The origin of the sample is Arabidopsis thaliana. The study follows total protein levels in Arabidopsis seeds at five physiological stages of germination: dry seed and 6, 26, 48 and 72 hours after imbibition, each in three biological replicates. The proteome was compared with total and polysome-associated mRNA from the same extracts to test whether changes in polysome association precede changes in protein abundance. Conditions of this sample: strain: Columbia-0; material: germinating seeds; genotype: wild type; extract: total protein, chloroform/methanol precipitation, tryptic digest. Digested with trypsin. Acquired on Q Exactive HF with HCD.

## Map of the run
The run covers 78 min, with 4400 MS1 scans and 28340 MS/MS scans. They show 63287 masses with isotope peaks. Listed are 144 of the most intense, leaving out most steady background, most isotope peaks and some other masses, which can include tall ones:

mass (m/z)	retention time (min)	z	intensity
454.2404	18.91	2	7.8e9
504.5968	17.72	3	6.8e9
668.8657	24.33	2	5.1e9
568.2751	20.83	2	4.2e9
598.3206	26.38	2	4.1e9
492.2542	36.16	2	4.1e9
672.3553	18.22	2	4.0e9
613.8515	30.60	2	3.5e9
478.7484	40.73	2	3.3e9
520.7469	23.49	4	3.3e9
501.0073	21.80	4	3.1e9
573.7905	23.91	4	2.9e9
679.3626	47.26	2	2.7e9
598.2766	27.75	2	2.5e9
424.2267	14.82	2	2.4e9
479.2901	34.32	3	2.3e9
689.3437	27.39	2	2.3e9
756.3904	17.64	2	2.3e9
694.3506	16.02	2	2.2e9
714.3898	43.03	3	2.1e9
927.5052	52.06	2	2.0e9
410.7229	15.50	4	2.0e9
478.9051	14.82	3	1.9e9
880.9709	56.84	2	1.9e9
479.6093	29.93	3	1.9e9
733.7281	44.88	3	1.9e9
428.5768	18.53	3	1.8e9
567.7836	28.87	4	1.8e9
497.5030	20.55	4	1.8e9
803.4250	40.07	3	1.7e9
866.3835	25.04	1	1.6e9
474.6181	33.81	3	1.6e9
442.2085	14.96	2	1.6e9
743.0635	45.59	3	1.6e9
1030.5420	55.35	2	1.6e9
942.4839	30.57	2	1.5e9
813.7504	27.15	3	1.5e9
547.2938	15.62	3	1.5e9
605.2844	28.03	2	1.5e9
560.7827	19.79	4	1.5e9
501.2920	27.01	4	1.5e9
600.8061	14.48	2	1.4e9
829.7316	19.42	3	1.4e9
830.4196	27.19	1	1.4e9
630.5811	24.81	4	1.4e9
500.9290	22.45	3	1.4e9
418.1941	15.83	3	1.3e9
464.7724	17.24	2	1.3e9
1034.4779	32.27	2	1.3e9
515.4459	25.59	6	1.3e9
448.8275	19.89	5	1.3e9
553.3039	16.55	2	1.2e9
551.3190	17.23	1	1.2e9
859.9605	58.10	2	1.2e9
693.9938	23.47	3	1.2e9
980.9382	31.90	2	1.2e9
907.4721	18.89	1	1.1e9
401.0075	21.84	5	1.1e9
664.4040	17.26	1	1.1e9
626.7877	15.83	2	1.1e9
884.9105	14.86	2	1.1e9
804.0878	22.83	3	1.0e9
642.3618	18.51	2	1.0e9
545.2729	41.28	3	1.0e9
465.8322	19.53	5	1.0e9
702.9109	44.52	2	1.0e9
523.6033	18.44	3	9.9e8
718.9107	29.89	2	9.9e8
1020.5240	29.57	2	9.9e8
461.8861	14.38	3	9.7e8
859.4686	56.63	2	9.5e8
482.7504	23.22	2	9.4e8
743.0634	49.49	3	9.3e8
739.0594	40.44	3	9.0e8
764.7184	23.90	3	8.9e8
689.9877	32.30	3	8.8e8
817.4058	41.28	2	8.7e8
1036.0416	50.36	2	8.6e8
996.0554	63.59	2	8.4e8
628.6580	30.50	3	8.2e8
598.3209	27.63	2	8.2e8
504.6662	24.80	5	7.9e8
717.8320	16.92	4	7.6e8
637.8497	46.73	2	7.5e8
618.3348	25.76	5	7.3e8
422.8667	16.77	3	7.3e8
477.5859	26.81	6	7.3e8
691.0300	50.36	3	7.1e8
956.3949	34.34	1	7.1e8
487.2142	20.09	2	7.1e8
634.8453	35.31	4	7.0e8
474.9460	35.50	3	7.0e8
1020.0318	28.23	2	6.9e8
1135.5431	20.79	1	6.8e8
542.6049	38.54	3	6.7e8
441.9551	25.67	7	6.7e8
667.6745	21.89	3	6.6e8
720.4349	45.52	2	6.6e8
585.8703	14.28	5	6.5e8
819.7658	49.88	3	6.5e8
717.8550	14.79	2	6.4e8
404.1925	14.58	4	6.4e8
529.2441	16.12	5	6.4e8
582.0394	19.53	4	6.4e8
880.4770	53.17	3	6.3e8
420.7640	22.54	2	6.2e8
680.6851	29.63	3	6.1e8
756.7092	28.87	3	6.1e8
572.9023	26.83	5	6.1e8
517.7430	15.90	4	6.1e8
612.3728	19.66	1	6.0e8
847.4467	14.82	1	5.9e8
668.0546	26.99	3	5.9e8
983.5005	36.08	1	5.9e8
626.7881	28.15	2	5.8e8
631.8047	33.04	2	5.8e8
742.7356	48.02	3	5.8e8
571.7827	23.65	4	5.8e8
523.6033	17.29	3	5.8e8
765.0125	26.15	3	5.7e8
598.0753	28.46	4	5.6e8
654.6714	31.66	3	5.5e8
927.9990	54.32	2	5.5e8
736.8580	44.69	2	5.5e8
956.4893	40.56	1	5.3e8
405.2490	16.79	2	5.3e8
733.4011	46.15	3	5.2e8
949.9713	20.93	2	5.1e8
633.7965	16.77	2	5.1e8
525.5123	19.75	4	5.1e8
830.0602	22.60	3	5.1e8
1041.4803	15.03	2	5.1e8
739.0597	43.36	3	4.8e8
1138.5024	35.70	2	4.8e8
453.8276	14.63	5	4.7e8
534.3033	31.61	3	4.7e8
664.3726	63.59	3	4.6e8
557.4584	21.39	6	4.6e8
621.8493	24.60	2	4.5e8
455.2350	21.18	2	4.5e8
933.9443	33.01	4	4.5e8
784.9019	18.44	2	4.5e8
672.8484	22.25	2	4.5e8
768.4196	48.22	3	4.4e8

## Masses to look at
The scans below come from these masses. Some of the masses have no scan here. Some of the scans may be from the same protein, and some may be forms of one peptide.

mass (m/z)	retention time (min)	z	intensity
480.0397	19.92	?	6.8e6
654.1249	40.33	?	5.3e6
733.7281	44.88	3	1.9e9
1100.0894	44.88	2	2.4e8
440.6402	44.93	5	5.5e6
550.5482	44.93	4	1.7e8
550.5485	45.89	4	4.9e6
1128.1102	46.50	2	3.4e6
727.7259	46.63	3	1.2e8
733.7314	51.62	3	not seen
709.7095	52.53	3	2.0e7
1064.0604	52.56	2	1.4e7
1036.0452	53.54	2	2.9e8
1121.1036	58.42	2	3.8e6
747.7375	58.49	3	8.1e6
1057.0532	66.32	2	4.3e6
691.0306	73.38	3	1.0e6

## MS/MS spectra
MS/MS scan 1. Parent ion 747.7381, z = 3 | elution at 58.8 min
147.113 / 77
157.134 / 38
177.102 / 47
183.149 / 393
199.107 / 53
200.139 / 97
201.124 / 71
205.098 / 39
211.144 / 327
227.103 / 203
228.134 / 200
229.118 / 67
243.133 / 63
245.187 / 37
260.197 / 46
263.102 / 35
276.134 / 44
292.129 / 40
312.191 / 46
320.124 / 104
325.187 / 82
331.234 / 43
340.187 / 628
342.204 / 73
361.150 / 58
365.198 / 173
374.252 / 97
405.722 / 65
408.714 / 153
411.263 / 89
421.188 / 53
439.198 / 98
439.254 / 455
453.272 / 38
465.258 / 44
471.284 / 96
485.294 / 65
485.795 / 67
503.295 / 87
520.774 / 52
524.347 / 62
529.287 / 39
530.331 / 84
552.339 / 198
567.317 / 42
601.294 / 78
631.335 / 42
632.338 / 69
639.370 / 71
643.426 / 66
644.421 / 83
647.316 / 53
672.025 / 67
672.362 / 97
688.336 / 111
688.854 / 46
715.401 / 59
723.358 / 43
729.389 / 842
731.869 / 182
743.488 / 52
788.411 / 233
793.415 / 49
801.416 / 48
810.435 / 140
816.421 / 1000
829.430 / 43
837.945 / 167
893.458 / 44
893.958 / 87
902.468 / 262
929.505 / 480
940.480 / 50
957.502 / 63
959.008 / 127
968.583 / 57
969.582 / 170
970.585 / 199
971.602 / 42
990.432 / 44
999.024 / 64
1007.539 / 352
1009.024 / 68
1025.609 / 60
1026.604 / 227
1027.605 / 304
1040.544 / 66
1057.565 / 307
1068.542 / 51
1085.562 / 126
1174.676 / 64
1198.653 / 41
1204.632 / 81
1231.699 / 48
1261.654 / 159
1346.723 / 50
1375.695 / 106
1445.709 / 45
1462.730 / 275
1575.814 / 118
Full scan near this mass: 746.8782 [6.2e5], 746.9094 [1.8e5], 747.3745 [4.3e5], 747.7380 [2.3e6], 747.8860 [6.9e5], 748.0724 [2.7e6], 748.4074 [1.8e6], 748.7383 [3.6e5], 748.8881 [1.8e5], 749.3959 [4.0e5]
Fragment assignments:
147.113,y1
374.252,y3
503.295,y4
632.338,y5
729.389,y6
365.198,y6(2+)
816.421,y7
408.714,y7(2+)
929.505,y8
465.258,y8(2+)
1057.565,y9
529.287,y9(2+)
1204.632,y10
1261.654,y11
631.335,y11(2+)
1375.695,y12
1462.730,y13
731.869,y13(2+)
1575.814,y14
788.411,y14(2+)
837.945,y15(2+)
902.468,y16(2+)
959.008,y17(2+)
1007.539,y18(2+)
672.025,y18(3+)
228.134,b2
325.187,b3
567.317,b5
1040.544,y9-NH3
520.774,y9-NH3(2+)
1445.709,y13-NH3
723.358,y13-NH3(2+)
829.430,y15-NH3(2+)
893.458,y16-H2O(2+)
893.958,y16-NH3(2+)
999.024,y18-NH3(2+)
200.139,a2
177.102,GF-CO internal
183.149,LP-CO internal
199.107,PE-CO internal
201.124,IS internal
205.098,GF internal
211.144,LP internal
227.103,PE internal
229.118,EV internal
243.133,LE internal
276.134,FQ internal
340.187,PLE internal
342.204,LEV internal
439.254,PLEV internal
453.272,LPLE internal
552.339,PLEVI internal
639.370,PLEVIS internal
672.362,y18(3+)+i
Rank 1: [+43.0058]-ALPLEVISNGFQISPEEARK
Reliability: more likely than not, 80%
From: 12S seed storage protein CRC (CRC, Q96318), if the peptide is right

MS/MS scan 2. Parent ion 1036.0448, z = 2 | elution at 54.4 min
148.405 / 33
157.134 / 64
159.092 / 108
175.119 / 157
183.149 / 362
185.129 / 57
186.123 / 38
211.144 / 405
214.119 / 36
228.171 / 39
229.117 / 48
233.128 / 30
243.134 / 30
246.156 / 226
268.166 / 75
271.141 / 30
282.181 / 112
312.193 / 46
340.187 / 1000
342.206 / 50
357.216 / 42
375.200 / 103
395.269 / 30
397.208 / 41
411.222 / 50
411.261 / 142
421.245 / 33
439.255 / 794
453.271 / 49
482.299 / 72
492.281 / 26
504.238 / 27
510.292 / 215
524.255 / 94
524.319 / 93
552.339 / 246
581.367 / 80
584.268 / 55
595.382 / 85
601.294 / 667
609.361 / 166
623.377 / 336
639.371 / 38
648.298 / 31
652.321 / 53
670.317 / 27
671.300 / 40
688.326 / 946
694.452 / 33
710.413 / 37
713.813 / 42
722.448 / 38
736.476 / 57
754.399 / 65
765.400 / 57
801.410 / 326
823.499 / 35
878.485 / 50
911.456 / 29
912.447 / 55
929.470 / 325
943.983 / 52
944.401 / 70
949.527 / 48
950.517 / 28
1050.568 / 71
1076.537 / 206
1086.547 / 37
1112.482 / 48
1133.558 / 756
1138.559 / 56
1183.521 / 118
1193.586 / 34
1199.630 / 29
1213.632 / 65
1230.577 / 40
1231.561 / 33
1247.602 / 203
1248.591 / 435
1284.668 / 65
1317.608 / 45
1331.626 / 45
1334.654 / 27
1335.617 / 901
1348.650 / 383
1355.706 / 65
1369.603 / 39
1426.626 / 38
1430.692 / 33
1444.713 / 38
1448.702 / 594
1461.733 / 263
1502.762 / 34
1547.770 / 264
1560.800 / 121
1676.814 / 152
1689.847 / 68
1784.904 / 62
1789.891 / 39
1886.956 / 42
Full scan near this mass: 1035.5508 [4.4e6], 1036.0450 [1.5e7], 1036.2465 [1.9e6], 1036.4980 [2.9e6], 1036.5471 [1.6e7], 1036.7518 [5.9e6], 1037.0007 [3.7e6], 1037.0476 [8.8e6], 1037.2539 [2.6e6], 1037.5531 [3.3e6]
Fragment assignments:
175.119,y1
246.156,y2
375.200,y3
504.238,y4
601.294,y5
688.326,y6
801.410,y7
929.470,y8
1076.537,y9
1133.558,y10
1248.591,y11
1335.617,y12
1448.702,y13
1547.770,y14
1676.814,y15
1789.891,y16
1886.956,y17
943.983,y17(2+)
185.129,b2
282.181,b3
395.269,b4
623.377,b6
823.499,b8
584.268,y5-NH3
670.317,y6-H2O
671.300,y6-NH3
911.456,y8-H2O
912.447,y8-NH3
1230.577,y11-H2O
1231.561,y11-NH3
1317.608,y12-H2O
1430.692,y13-H2O
157.134,a2
595.382,a6
183.149,LP-CO internal
211.144,LP internal
229.117,EV internal
243.134,LE internal
340.187,PLE internal
439.255,PLEV internal
453.271,LPLE internal
552.339,PLEVI internal
639.371,PLEVIS internal
Rank 1: ALPLEVISN[+0.9840]GFQISPEEAR
Reliability: almost certain, 99%
From: 12S seed storage protein CRC (CRC, Q96318)

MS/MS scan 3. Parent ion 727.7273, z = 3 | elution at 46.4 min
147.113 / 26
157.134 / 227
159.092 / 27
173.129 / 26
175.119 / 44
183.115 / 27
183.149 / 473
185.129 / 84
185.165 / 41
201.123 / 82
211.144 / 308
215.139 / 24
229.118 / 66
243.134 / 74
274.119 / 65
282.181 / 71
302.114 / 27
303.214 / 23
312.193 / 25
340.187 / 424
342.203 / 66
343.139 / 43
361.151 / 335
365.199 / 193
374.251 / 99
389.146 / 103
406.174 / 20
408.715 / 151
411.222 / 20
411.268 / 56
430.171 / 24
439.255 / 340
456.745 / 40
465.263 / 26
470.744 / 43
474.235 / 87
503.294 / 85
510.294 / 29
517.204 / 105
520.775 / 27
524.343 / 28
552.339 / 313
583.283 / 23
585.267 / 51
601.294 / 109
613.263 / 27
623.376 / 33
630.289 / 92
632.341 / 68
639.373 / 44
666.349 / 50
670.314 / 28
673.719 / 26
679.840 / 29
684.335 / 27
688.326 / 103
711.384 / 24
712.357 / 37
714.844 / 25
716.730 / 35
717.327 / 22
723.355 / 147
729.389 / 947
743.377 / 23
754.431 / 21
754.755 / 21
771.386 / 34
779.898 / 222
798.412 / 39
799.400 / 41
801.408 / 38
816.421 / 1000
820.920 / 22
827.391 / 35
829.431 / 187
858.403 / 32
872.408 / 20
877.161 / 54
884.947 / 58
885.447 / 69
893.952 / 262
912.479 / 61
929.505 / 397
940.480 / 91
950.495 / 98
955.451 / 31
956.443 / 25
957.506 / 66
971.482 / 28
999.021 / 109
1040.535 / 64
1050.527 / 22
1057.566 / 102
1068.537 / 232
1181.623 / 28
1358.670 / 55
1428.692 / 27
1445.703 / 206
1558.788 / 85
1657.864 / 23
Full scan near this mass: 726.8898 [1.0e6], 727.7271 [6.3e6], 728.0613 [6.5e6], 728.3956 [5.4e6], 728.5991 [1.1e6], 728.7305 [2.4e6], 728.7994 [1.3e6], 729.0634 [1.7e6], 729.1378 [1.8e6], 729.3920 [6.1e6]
Relative to scan 2, the neutral mass is about 110.09 Da heavier. Recurring here: scan 2's b2, b3 and b6. Shifted by that mass, divided by the ion's charge: scan 2's y11 to 1358.670 (y12 here), y12 to 1445.703 (y13 here), y13 to 1558.788 (y14 here), y14 to 1657.864 (y15 here), y17(2+) to 999.021 (y18(2+) here).
Fragment assignments:
147.113,y1
303.214,y2
374.251,y3
503.294,y4
632.341,y5
729.389,y6
365.199,y6(2+)
816.421,y7
408.715,y7(2+)
929.505,y8
1057.566,y9
1358.670,y12
679.840,y12(2+)
1445.703,y13
723.355,y13(2+)
1558.788,y14
779.898,y14(2+)
1657.864,y15
829.431,y15(2+)
893.952,y16(2+)
950.495,y17(2+)
999.021,y18(2+)
666.349,y18(3+)
185.129,b2
282.181,b3
623.376,b6
711.384,y6-H2O
712.357,y6-NH3
798.412,y7-H2O
799.400,y7-NH3
912.479,y8-NH3
456.745,y8-NH3(2+)
1040.535,y9-NH3
520.775,y9-NH3(2+)
714.844,y13-NH3(2+)
771.386,y14-NH3(2+)
820.920,y15-NH3(2+)
884.947,y16-H2O(2+)
885.447,y16-NH3(2+)
157.134,a2
173.129,IS-CO internal
183.149,LP-CO internal
201.123,IS internal
211.144,LP internal
215.139,LE-CO internal
229.118,EV internal
243.134,LE internal
302.114,N[-17.0265]GF internal
340.187,PLE internal
342.203,LEV internal
389.146,SN[-17.0265]GF internal
430.171,N[-17.0265]GFQ internal
439.255,PLEV internal
552.339,PLEVI internal
583.283,PEEAR internal
639.373,PLEVIS internal
Rank 1: ALPLEVISN[-17.0265]GFQISPEEARK
Reliability: more likely than not, 70%
From: 12S seed storage protein CRC (CRC, Q96318), if the peptide is right

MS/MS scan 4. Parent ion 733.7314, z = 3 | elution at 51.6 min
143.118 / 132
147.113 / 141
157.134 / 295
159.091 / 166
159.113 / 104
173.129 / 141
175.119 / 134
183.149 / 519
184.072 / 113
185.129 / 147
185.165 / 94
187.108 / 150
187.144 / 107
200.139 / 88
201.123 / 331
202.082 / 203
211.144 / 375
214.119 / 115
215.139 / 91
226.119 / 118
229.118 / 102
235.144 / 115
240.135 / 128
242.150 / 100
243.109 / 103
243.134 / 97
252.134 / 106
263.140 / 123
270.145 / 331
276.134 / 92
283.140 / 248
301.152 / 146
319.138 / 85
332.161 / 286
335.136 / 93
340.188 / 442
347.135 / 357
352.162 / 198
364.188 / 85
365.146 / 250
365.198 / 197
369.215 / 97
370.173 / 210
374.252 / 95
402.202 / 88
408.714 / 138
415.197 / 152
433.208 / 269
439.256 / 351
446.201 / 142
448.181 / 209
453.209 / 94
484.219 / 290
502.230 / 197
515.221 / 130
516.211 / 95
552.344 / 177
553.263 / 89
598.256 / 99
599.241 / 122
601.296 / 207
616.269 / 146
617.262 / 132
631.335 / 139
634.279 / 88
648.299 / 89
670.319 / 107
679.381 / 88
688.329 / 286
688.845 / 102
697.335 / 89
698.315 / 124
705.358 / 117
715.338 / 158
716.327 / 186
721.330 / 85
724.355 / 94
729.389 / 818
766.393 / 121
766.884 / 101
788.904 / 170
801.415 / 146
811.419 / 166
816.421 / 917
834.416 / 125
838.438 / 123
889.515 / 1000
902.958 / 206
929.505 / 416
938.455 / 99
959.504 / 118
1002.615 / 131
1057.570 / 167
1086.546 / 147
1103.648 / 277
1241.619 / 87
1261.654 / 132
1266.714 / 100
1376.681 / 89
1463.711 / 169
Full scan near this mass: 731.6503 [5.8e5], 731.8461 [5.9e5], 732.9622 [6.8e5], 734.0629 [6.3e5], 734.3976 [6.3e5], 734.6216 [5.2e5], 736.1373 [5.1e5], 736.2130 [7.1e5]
Against scan 2, this peptide measures about 128.10 Da heavier. The peaks in common include that scan's b2. Moved by the same mass: that scan's y2 to 374.252 (y3 here), y5 to 729.389 (y6 here), y6 to 816.421 (y7 here), y7 to 929.505 (y8 here), y8 to 1057.570 (y9 here).
Fragment assignments:
147.113,y1
374.252,y3
729.389,y6
365.198,y6(2+)
816.421,y7
408.714,y7(2+)
929.505,y8
1057.570,y9
1261.654,y11
631.335,y11(2+)
1376.681,y12
688.845,y12(2+)
1463.711,y13
788.904,y14(2+)
838.438,y15(2+)
902.958,y16(2+)
959.504,y17(2+)
185.129,b2
157.134,a2
340.188,PLE internal
439.256,PLEV internal
448.181,N[+0.9840]GFQ internal
552.344,PLEVI internal
Rank 1: ALPLEVISN[+0.9840]GFQISPEEARK
Reliability: almost certain, 99%
From: 12S seed storage protein CRC (CRC, Q96318)

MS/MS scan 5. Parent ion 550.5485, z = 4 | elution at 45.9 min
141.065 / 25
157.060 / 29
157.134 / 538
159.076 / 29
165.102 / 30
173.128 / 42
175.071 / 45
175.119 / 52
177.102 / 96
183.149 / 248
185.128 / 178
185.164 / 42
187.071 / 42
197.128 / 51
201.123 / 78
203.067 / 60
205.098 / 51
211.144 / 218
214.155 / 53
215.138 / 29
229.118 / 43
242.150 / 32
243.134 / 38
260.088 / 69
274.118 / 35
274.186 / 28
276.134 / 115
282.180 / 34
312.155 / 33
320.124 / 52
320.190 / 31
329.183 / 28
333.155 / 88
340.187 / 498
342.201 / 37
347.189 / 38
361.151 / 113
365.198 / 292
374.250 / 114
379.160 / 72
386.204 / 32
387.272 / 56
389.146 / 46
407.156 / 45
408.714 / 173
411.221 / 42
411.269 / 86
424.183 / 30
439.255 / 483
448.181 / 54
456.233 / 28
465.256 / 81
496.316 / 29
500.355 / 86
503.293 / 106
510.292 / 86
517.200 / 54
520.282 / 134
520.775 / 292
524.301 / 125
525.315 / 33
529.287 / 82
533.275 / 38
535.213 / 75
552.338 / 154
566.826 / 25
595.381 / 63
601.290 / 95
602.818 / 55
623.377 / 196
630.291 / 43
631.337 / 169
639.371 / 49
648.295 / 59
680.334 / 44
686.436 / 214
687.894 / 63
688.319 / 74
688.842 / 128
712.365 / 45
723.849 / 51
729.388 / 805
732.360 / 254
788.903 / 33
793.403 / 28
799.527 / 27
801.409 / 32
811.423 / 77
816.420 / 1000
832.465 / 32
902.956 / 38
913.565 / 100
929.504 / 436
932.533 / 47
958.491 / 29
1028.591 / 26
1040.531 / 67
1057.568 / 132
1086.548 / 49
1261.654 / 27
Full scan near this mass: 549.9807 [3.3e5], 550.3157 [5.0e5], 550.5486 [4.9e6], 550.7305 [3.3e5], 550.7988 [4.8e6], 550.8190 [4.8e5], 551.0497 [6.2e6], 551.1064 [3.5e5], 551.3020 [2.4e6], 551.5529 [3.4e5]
Same neutral mass as scan 4, in a different charge state, but 6 min earlier. The peaks in common include that scan's y7, y7(2+), y8, y9, y11, y12(2+), y14(2+) and y16(2+).
Fragment assignments:
374.250,y3
503.293,y4
729.388,y6
365.198,y6(2+)
816.420,y7
408.714,y7(2+)
929.504,y8
465.256,y8(2+)
1057.568,y9
529.287,y9(2+)
602.818,y10(2+)
1261.654,y11
688.842,y12(2+)
732.360,y13(2+)
788.903,y14(2+)
902.956,y16(2+)
185.128,b2
282.180,b3
623.377,b6
712.365,y6-NH3
1040.531,y9-NH3
520.282,y9-H2O(2+)
520.775,y9-NH3(2+)
680.334,y12-NH3(2+)
723.849,y13-NH3(2+)
157.134,a2
595.381,a6
173.128,IS-CO internal
175.071,SN[+0.9840]-CO internal
177.102,GF-CO internal
183.149,LP-CO internal
201.123,IS internal
203.067,SN[+0.9840] internal
205.098,GF internal
211.144,LP internal
214.155,QI-CO internal
215.138,LE-CO internal
229.118,EV internal
242.150,QI internal
243.134,LE internal
260.088,SN[+0.9840]G internal
276.134,FQ internal
320.124,N[+0.9840]GF internal
329.183,QIS internal
333.155,GFQ internal
340.187,PLE internal
342.201,LEV internal
407.156,SN[+0.9840]GF internal
439.255,PLEV internal
448.181,N[+0.9840]GFQ internal
552.338,PLEVI internal
639.371,PLEVIS internal
Rank 1: ALPLEVISN[+0.9840]GFQISPEEARK
Reliability: almost certain, 99%
From: 12S seed storage protein CRC (CRC, Q96318)

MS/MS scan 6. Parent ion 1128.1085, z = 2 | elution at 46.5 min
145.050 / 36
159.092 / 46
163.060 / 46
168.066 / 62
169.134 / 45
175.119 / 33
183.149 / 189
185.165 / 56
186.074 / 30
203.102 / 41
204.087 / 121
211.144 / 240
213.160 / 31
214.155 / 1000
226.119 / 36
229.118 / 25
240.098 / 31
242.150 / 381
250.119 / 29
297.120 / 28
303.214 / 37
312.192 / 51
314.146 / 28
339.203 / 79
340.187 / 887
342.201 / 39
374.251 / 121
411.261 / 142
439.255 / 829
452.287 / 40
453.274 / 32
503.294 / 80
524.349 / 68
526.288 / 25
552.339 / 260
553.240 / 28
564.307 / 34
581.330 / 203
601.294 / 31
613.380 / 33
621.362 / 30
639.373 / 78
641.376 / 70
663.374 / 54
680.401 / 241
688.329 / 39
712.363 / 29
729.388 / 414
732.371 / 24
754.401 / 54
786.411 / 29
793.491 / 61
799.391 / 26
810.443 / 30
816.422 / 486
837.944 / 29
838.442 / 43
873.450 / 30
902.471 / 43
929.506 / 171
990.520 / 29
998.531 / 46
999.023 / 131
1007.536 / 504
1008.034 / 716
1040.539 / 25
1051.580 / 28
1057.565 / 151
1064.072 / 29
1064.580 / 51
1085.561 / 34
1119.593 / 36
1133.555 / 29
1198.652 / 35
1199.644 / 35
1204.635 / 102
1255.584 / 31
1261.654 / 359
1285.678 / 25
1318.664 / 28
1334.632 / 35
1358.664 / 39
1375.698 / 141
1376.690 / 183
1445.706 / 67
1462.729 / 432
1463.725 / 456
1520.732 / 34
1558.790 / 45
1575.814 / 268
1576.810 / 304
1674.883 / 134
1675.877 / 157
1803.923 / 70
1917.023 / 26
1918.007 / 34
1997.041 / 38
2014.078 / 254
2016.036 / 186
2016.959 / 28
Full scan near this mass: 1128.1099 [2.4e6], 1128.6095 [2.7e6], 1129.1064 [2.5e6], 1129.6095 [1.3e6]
Compared with scan 4, the neutral mass is about 56.03 Da heavier. Recurring here: scan 4's y3, y6, y7, y8, y9 and y11.
Fragment assignments:
303.214,y2
374.251,y3
503.294,y4
729.388,y6
816.422,y7
929.506,y8
1057.565,y9
1204.635,y10
1261.654,y11
1375.698,y12
1462.729,y13
1575.814,y14
1674.883,y15
837.944,y15(2+)
1803.923,y16
902.471,y16(2+)
1917.023,y17
2014.078,y18
1007.536,y18(2+)
1064.072,y19(2+)
242.150,b2
339.203,b3
452.287,b4
581.330,b5
680.401,b6
793.491,b7
1051.580,b10
1198.652,b11
712.363,y6-NH3
799.391,y7-NH3
1040.539,y9-NH3
1358.664,y12-NH3
1445.706,y13-NH3
1558.790,y14-NH3
1997.041,y18-NH3
998.531,y18-H2O(2+)
999.023,y18-NH3(2+)
214.155,a2
1119.593,prec-NH3(2+)
183.149,LP-CO internal
185.165,VI-CO internal
211.144,LP internal
213.160,VI internal
229.118,EV internal
340.187,PLE internal
342.201,LEV internal
439.255,PLEV internal
453.274,LPLE internal
552.339,PLEVI internal
639.373,PLEVIS internal
838.442,y15(2+)+i
1008.034,y18(2+)+i
1064.580,y19(2+)+i
1376.690,y12+i
1463.725,y13+i
1576.810,y14+i
1675.877,y15+i
Rank 1: [+57.0215]-ALPLEVISNGFQISPEEARK
Reliability: more likely than not, 70%
From: 12S seed storage protein CRC (CRC, Q96318), if the peptide is right

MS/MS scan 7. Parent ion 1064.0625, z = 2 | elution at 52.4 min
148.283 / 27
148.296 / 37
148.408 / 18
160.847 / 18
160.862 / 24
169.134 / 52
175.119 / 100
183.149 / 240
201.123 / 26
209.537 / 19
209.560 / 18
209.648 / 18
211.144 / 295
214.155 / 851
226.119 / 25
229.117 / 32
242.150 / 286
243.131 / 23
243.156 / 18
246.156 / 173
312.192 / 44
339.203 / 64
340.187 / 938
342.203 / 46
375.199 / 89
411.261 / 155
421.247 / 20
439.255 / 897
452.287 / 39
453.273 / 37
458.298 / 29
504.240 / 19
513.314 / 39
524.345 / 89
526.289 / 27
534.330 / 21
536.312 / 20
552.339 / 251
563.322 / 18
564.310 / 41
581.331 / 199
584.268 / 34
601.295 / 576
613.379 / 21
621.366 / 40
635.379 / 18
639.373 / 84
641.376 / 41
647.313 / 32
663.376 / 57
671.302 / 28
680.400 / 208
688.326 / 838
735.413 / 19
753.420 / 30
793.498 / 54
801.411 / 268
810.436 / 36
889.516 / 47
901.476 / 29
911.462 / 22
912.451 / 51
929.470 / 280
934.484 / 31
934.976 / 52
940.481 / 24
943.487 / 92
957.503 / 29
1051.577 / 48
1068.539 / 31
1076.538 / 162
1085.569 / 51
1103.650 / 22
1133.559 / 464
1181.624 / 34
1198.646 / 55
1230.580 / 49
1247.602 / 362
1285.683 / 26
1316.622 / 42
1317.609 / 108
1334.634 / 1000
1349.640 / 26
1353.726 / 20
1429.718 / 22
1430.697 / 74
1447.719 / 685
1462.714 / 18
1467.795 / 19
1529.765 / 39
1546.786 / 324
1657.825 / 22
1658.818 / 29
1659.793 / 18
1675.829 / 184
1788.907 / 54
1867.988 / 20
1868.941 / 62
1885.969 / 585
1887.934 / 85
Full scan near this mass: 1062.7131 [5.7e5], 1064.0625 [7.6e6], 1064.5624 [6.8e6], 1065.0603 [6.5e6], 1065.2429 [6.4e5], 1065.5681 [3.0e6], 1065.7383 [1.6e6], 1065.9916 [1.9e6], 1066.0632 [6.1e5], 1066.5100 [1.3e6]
Fragment assignments:
175.119,y1
246.156,y2
375.199,y3
504.240,y4
601.295,y5
688.326,y6
801.411,y7
929.470,y8
1076.538,y9
1133.559,y10
1247.602,y11
1334.634,y12
1447.719,y13
1546.786,y14
1675.829,y15
1788.907,y16
1885.969,y17
943.487,y17(2+)
242.150,b2
339.203,b3
452.287,b4
581.331,b5
680.400,b6
1051.577,b10
1198.646,b11
584.268,y5-NH3
671.302,y6-NH3
911.462,y8-H2O
912.451,y8-NH3
1230.580,y11-NH3
1316.622,y12-H2O
1317.609,y12-NH3
1429.718,y13-H2O
1430.697,y13-NH3
1529.765,y14-NH3
1657.825,y15-H2O
1658.818,y15-NH3
1868.941,y17-NH3
934.484,y17-H2O(2+)
934.976,y17-NH3(2+)
563.322,b5-H2O
1181.624,b11-NH3
214.155,a2
183.149,LP-CO internal
201.123,IS internal
211.144,LP internal
229.117,EV internal
340.187,PLE internal
342.203,LEV internal
439.255,PLEV internal
453.273,LPLE internal
552.339,PLEVI internal
639.373,PLEVIS internal
Rank 1: [+57.0215]-ALPLEVISNGFQISPEEAR
Reliability: about even, 40%
From: 12S seed storage protein CRC (CRC, Q96318), if the peptide is right

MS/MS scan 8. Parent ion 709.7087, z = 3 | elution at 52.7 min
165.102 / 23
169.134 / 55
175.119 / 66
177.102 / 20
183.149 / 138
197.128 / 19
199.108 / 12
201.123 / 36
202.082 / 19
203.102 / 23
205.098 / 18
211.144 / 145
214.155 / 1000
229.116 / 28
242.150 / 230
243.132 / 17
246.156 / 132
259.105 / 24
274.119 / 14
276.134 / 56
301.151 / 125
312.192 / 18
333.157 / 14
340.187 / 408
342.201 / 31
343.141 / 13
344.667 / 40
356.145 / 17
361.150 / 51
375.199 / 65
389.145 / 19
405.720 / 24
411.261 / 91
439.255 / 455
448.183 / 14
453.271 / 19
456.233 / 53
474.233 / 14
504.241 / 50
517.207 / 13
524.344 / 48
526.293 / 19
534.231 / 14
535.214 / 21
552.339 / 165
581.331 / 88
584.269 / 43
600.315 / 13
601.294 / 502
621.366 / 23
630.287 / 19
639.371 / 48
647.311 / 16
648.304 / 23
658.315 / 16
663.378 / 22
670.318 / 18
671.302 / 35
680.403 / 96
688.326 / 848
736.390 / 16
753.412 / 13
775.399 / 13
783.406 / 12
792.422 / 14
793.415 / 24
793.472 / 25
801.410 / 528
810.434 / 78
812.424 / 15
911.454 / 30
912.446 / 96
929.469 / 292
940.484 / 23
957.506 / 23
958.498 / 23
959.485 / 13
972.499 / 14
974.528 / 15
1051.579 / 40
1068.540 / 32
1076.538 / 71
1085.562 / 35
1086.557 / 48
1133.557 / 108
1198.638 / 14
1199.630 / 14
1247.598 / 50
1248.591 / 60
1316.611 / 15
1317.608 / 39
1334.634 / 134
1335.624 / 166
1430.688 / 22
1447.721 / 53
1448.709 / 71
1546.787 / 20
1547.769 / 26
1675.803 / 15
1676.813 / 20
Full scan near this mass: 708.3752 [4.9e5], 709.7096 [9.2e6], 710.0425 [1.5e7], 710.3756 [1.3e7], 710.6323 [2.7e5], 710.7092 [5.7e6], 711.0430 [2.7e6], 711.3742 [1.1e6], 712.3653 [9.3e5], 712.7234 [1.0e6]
Compared with scan 2, this peptide measures about 56.03 Da heavier. Recurring here: that scan's y3, y4, y5, y6, y7, y8, y9 and y10.
Fragment assignments:
175.119,y1
246.156,y2
375.199,y3
504.241,y4
601.294,y5
301.151,y5(2+)
688.326,y6
344.667,y6(2+)
801.410,y7
929.469,y8
1076.538,y9
1133.557,y10
1247.598,y11
1334.634,y12
1447.721,y13
1546.787,y14
242.150,b2
581.331,b5
680.403,b6
1051.579,b10
1198.638,b11
584.269,y5-NH3
670.318,y6-H2O
671.302,y6-NH3
783.406,y7-H2O
911.454,y8-H2O
912.446,y8-NH3
456.233,y8-H2O(2+)
1316.611,y12-H2O
1317.608,y12-NH3
1430.688,y13-NH3
214.155,a2
177.102,GF-CO internal
183.149,LP-CO internal
201.123,IS internal
202.082,SN internal
205.098,GF internal
211.144,LP internal
243.132,LE internal
259.105,SNG internal
276.134,FQ internal
333.157,GFQ internal
340.187,PLE internal
342.201,LEV internal
356.145,PEE internal
439.255,PLEV internal
453.271,LPLE internal
552.339,PLEVI internal
639.371,PLEVIS internal
1248.591,y11+i
Rank 1: [+57.0215]-ALPLEVISNGFQISPEEAR
Reliability: about even, 60%
From: 12S seed storage protein CRC (CRC, Q96318), if the peptide is right

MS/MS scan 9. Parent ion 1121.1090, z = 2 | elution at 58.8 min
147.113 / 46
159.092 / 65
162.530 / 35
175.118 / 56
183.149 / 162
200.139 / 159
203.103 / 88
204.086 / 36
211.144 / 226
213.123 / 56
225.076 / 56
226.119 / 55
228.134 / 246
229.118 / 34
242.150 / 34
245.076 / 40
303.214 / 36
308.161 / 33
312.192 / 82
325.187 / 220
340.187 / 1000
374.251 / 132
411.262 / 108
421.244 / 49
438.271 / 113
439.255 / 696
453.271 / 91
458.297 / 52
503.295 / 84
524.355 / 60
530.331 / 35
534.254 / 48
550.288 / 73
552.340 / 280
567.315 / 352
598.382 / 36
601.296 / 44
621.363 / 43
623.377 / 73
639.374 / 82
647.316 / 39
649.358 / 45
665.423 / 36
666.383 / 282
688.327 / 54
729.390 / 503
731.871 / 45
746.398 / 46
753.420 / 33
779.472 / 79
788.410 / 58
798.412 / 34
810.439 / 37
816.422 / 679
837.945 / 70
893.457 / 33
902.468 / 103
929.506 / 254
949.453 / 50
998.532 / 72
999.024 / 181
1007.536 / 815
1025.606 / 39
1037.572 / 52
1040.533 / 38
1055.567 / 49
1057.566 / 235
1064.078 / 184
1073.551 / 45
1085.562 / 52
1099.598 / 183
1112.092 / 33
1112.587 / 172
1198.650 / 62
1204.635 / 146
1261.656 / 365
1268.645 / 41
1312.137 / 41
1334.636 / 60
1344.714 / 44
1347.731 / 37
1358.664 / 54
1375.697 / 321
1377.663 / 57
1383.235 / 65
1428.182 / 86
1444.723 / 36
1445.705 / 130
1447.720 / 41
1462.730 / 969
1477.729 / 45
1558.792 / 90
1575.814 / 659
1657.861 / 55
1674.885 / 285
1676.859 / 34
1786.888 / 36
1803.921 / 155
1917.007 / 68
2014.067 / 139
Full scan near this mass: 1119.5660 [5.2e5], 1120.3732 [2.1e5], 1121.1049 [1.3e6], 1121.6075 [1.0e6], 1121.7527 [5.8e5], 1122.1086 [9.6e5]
Compared with scan 4, this peptide measures about 42.03 Da heavier. Recurring here: that scan's y1, y3, y6, y7, y8, y9 and y11.
Fragment assignments:
147.113,y1
303.214,y2
374.251,y3
503.295,y4
729.390,y6
816.422,y7
929.506,y8
1057.566,y9
1204.635,y10
1261.656,y11
1375.697,y12
1462.730,y13
731.871,y13(2+)
1575.814,y14
788.410,y14(2+)
1674.885,y15
837.945,y15(2+)
1803.921,y16
902.468,y16(2+)
1917.007,y17
2014.067,y18
1007.536,y18(2+)
1064.078,y19(2+)
228.134,b2
325.187,b3
438.271,b4
567.315,b5
666.383,b6
779.472,b7
1037.572,b10
798.412,y7-H2O
1040.533,y9-NH3
1358.664,y12-NH3
1444.723,y13-H2O
1445.705,y13-NH3
1558.792,y14-NH3
1657.861,y15-NH3
1786.888,y16-NH3
893.457,y16-H2O(2+)
998.532,y18-H2O(2+)
999.024,y18-NH3(2+)
1055.567,y19-NH3(2+)
200.139,a2
1112.092,prec-H2O(2+)
1112.587,prec-NH3(2+)
183.149,LP-CO internal
211.144,LP internal
229.118,EV internal
242.150,QI internal
340.187,PLE internal
439.255,PLEV internal
453.271,LPLE internal
552.340,PLEVI internal
639.374,PLEVIS internal
Rank 1: [+43.0058]-ALPLEVISNGFQISPEEARK
Reliability: more likely than not, 75%
From: 12S seed storage protein CRC (CRC, Q96318), if the peptide is right

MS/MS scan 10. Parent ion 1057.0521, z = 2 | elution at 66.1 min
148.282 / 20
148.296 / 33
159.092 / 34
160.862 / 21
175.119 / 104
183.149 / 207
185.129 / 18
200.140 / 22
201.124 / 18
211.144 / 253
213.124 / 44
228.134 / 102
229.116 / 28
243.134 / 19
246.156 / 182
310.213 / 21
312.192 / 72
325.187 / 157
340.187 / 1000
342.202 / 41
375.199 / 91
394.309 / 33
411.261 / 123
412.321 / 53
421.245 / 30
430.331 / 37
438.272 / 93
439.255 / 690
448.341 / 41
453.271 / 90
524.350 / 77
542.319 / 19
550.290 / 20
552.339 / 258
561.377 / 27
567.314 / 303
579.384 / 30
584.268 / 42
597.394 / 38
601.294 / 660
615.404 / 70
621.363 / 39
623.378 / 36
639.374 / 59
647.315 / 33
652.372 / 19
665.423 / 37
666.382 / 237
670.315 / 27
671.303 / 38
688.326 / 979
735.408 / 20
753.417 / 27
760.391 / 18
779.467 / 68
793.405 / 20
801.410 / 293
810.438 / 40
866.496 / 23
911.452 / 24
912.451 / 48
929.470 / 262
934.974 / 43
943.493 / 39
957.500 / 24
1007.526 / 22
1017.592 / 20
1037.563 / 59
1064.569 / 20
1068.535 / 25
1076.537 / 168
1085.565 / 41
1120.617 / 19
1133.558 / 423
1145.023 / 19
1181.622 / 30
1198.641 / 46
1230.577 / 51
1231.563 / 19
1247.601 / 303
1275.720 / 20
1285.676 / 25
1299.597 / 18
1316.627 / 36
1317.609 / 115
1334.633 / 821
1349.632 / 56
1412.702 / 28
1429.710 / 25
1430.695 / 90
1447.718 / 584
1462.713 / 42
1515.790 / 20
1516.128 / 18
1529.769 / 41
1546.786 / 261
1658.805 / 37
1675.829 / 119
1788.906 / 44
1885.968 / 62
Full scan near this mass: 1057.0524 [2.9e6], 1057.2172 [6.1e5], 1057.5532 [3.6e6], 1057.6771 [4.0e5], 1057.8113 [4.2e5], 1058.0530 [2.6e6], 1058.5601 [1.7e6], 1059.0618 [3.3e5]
Relative to scan 2, the neutral mass is about 42.01 Da heavier. Shared peaks include that scan's y2, y3, y5, y6, y7, y8, y9 and y10.
Fragment assignments:
175.119,y1
246.156,y2
375.199,y3
601.294,y5
688.326,y6
801.410,y7
929.470,y8
1076.537,y9
1133.558,y10
1247.601,y11
1334.633,y12
1447.718,y13
1546.786,y14
1675.829,y15
1788.906,y16
1885.968,y17
943.493,y17(2+)
228.134,b2
325.187,b3
438.272,b4
567.314,b5
666.382,b6
779.467,b7
866.496,b8
1037.563,b10
584.268,y5-NH3
670.315,y6-H2O
671.303,y6-NH3
911.452,y8-H2O
1230.577,y11-NH3
1316.627,y12-H2O
1317.609,y12-NH3
1429.710,y13-H2O
1430.695,y13-NH3
1529.769,y14-NH3
1658.805,y15-NH3
934.974,y17-NH3(2+)
200.140,a2
183.149,LP-CO internal
201.124,IS internal
211.144,LP internal
229.116,EV internal
243.134,LE internal
340.187,PLE internal
342.202,LEV internal
439.255,PLEV internal
453.271,LPLE internal
552.339,PLEVI internal
639.374,PLEVIS internal
Rank 1: [+43.0058]-ALPLEVISNGFQISPEEAR
Reliability: more likely than not, 80%
From: 12S seed storage protein CRC (CRC, Q96318), if the peptide is right

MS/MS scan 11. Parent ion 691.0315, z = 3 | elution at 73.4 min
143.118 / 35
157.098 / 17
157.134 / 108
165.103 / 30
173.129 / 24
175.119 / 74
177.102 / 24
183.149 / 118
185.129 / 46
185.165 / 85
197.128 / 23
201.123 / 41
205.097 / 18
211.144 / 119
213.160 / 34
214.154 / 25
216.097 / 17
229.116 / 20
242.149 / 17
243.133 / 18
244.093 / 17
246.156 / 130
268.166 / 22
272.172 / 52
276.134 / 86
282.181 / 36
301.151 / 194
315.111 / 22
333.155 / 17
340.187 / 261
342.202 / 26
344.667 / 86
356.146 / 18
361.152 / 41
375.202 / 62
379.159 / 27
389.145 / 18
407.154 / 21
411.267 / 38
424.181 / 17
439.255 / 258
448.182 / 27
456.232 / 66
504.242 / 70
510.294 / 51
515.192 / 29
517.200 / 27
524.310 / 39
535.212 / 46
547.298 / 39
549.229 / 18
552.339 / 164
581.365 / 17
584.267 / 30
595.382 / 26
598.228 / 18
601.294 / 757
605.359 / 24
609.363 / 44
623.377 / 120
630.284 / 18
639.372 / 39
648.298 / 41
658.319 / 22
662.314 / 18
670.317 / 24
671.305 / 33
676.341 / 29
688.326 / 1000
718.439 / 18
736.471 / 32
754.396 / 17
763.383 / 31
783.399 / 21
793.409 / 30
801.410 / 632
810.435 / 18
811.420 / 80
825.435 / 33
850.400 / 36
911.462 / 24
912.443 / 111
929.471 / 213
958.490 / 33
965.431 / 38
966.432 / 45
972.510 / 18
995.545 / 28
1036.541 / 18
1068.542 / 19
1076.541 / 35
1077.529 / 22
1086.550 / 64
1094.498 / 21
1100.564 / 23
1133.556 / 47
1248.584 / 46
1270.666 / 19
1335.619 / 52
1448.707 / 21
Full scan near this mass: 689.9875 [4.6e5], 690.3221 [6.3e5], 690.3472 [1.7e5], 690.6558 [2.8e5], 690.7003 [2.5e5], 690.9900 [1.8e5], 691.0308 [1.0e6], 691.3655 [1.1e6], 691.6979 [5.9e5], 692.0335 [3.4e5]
The same neutral mass as scan 2, in a different charge state, but 19 min later. Recurring here: scan 2's y6, y7, y8, y9, y10, y11, y12 and y13.
Fragment assignments:
175.119,y1
246.156,y2
375.202,y3
504.242,y4
601.294,y5
301.151,y5(2+)
688.326,y6
344.667,y6(2+)
801.410,y7
929.471,y8
1076.541,y9
1133.556,y10
1248.584,y11
1335.619,y12
1448.707,y13
185.129,b2
282.181,b3
524.310,b5
623.377,b6
995.545,b10
1270.666,b12
584.267,y5-NH3
670.317,y6-H2O
671.305,y6-NH3
783.399,y7-H2O
911.462,y8-H2O
912.443,y8-NH3
456.232,y8-H2O(2+)
157.134,a2
595.382,a6
173.129,IS-CO internal
177.102,GF-CO internal
183.149,LP-CO internal
185.165,VI-CO internal
201.123,IS internal
205.097,GF internal
211.144,LP internal
213.160,VI internal
214.154,QI-CO internal
242.149,QI internal
243.133,LE internal
276.134,FQ internal
333.155,GFQ internal
340.187,PLE internal
342.202,LEV internal
356.146,PEE internal
407.154,SN[+0.9840]GF internal
439.255,PLEV internal
448.182,N[+0.9840]GFQ internal
552.339,PLEVI internal
639.372,PLEVIS internal
Rank 1: ALPLEVISN[+0.9840]GFQISPEEAR
Reliability: almost certain, 99%
From: 12S seed storage protein CRC (CRC, Q96318)

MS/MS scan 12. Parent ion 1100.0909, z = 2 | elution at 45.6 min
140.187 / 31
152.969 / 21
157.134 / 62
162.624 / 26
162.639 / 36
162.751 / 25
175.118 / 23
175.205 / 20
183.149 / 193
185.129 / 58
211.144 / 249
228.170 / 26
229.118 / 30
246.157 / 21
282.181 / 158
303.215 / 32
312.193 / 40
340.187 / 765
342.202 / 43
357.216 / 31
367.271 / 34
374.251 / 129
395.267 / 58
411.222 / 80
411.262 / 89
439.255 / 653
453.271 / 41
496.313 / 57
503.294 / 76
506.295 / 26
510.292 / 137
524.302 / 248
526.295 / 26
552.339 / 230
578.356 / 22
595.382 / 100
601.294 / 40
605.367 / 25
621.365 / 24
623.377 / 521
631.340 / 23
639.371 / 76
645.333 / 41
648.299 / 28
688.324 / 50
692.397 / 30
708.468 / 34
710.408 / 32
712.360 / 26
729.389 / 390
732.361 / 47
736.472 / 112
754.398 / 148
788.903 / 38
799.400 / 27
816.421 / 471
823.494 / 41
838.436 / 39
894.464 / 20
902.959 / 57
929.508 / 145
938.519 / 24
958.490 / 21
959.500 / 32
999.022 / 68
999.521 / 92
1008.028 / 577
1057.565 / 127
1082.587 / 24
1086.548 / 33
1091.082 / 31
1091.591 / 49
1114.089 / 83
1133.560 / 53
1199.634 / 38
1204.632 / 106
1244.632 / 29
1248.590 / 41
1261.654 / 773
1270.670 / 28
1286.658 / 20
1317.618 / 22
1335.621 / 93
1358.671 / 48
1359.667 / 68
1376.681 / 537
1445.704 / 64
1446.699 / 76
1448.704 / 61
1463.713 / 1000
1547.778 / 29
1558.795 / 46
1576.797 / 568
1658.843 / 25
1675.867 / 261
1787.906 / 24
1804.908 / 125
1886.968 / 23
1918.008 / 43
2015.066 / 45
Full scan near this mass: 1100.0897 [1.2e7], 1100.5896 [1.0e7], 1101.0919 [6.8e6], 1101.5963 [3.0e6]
The same neutral mass as scan 5, at another charge and at about the same time. Shared peaks include that scan's y6, y7, y8, y9, y11, y13(2+), y14(2+) and y16(2+).
Fragment assignments:
303.215,y2
374.251,y3
503.294,y4
729.389,y6
816.421,y7
929.508,y8
1057.565,y9
1204.632,y10
1261.654,y11
1376.681,y12
1463.713,y13
732.361,y13(2+)
1576.797,y14
788.903,y14(2+)
1675.867,y15
838.436,y15(2+)
1804.908,y16
902.959,y16(2+)
1918.008,y17
959.500,y17(2+)
1008.028,y18(2+)
185.129,b2
282.181,b3
395.267,b4
623.377,b6
823.494,b8
938.519,b9
1270.670,b12
712.360,y6-NH3
799.400,y7-NH3
1244.632,y11-NH3
1358.671,y12-H2O
1359.667,y12-NH3
1445.704,y13-H2O
1446.699,y13-NH3
1558.795,y14-H2O
1658.843,y15-NH3
999.022,y18-H2O(2+)
999.521,y18-NH3(2+)
506.295,b5-H2O
605.367,b6-H2O
157.134,a2
367.271,a4
595.382,a6
1091.082,prec-H2O(2+)
183.149,LP-CO internal
211.144,LP internal
229.118,EV internal
340.187,PLE internal
342.202,LEV internal
439.255,PLEV internal
453.271,LPLE internal
552.339,PLEVI internal
639.371,PLEVIS internal
1091.591,prec-H2O(2+)+i
Rank 1: ALPLEVISN[+0.9840]GFQISPEEARK
Reliability: almost certain, 99%
From: 12S seed storage protein CRC (CRC, Q96318)

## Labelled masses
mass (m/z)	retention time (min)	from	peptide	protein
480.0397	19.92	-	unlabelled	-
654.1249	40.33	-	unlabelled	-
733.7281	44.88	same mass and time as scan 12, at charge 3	ALPLEVISN[+0.9840]GFQISPEEARK	CRC
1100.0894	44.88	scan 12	ALPLEVISN[+0.9840]GFQISPEEARK	CRC
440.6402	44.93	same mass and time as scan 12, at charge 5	ALPLEVISN[+0.9840]GFQISPEEARK	CRC
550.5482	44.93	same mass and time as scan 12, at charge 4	ALPLEVISN[+0.9840]GFQISPEEARK	CRC
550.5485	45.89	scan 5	ALPLEVISN[+0.9840]GFQISPEEARK	CRC
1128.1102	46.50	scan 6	[+57.0215]-ALPLEVISNGFQISPEEARK (uncertain)	CRC, if the peptide is right
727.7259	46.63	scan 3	ALPLEVISN[-17.0265]GFQISPEEARK (uncertain)	CRC, if the peptide is right
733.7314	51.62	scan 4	ALPLEVISN[+0.9840]GFQISPEEARK	CRC
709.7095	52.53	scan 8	[+57.0215]-ALPLEVISNGFQISPEEAR (uncertain)	CRC, if the peptide is right
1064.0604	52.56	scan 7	[+57.0215]-ALPLEVISNGFQISPEEAR (only a guess)	CRC, if the peptide is right
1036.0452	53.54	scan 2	ALPLEVISN[+0.9840]GFQISPEEAR	CRC
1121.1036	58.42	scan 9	[+43.0058]-ALPLEVISNGFQISPEEARK (uncertain)	CRC, if the peptide is right
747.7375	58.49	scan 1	[+43.0058]-ALPLEVISNGFQISPEEARK (uncertain)	CRC, if the peptide is right
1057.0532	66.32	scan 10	[+43.0058]-ALPLEVISNGFQISPEEAR (uncertain)	CRC, if the peptide is right
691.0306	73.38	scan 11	ALPLEVISN[+0.9840]GFQISPEEAR	CRC

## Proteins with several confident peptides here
- Scans 2, 4, 5, 11 and 12: 2 peptides of 12S seed storage protein CRC (CRC, Q96318). These scans cover residues 477-496 of its 524 residues. Scans 1, 3, 6, 7, 8, 9 and 10 may belong here too.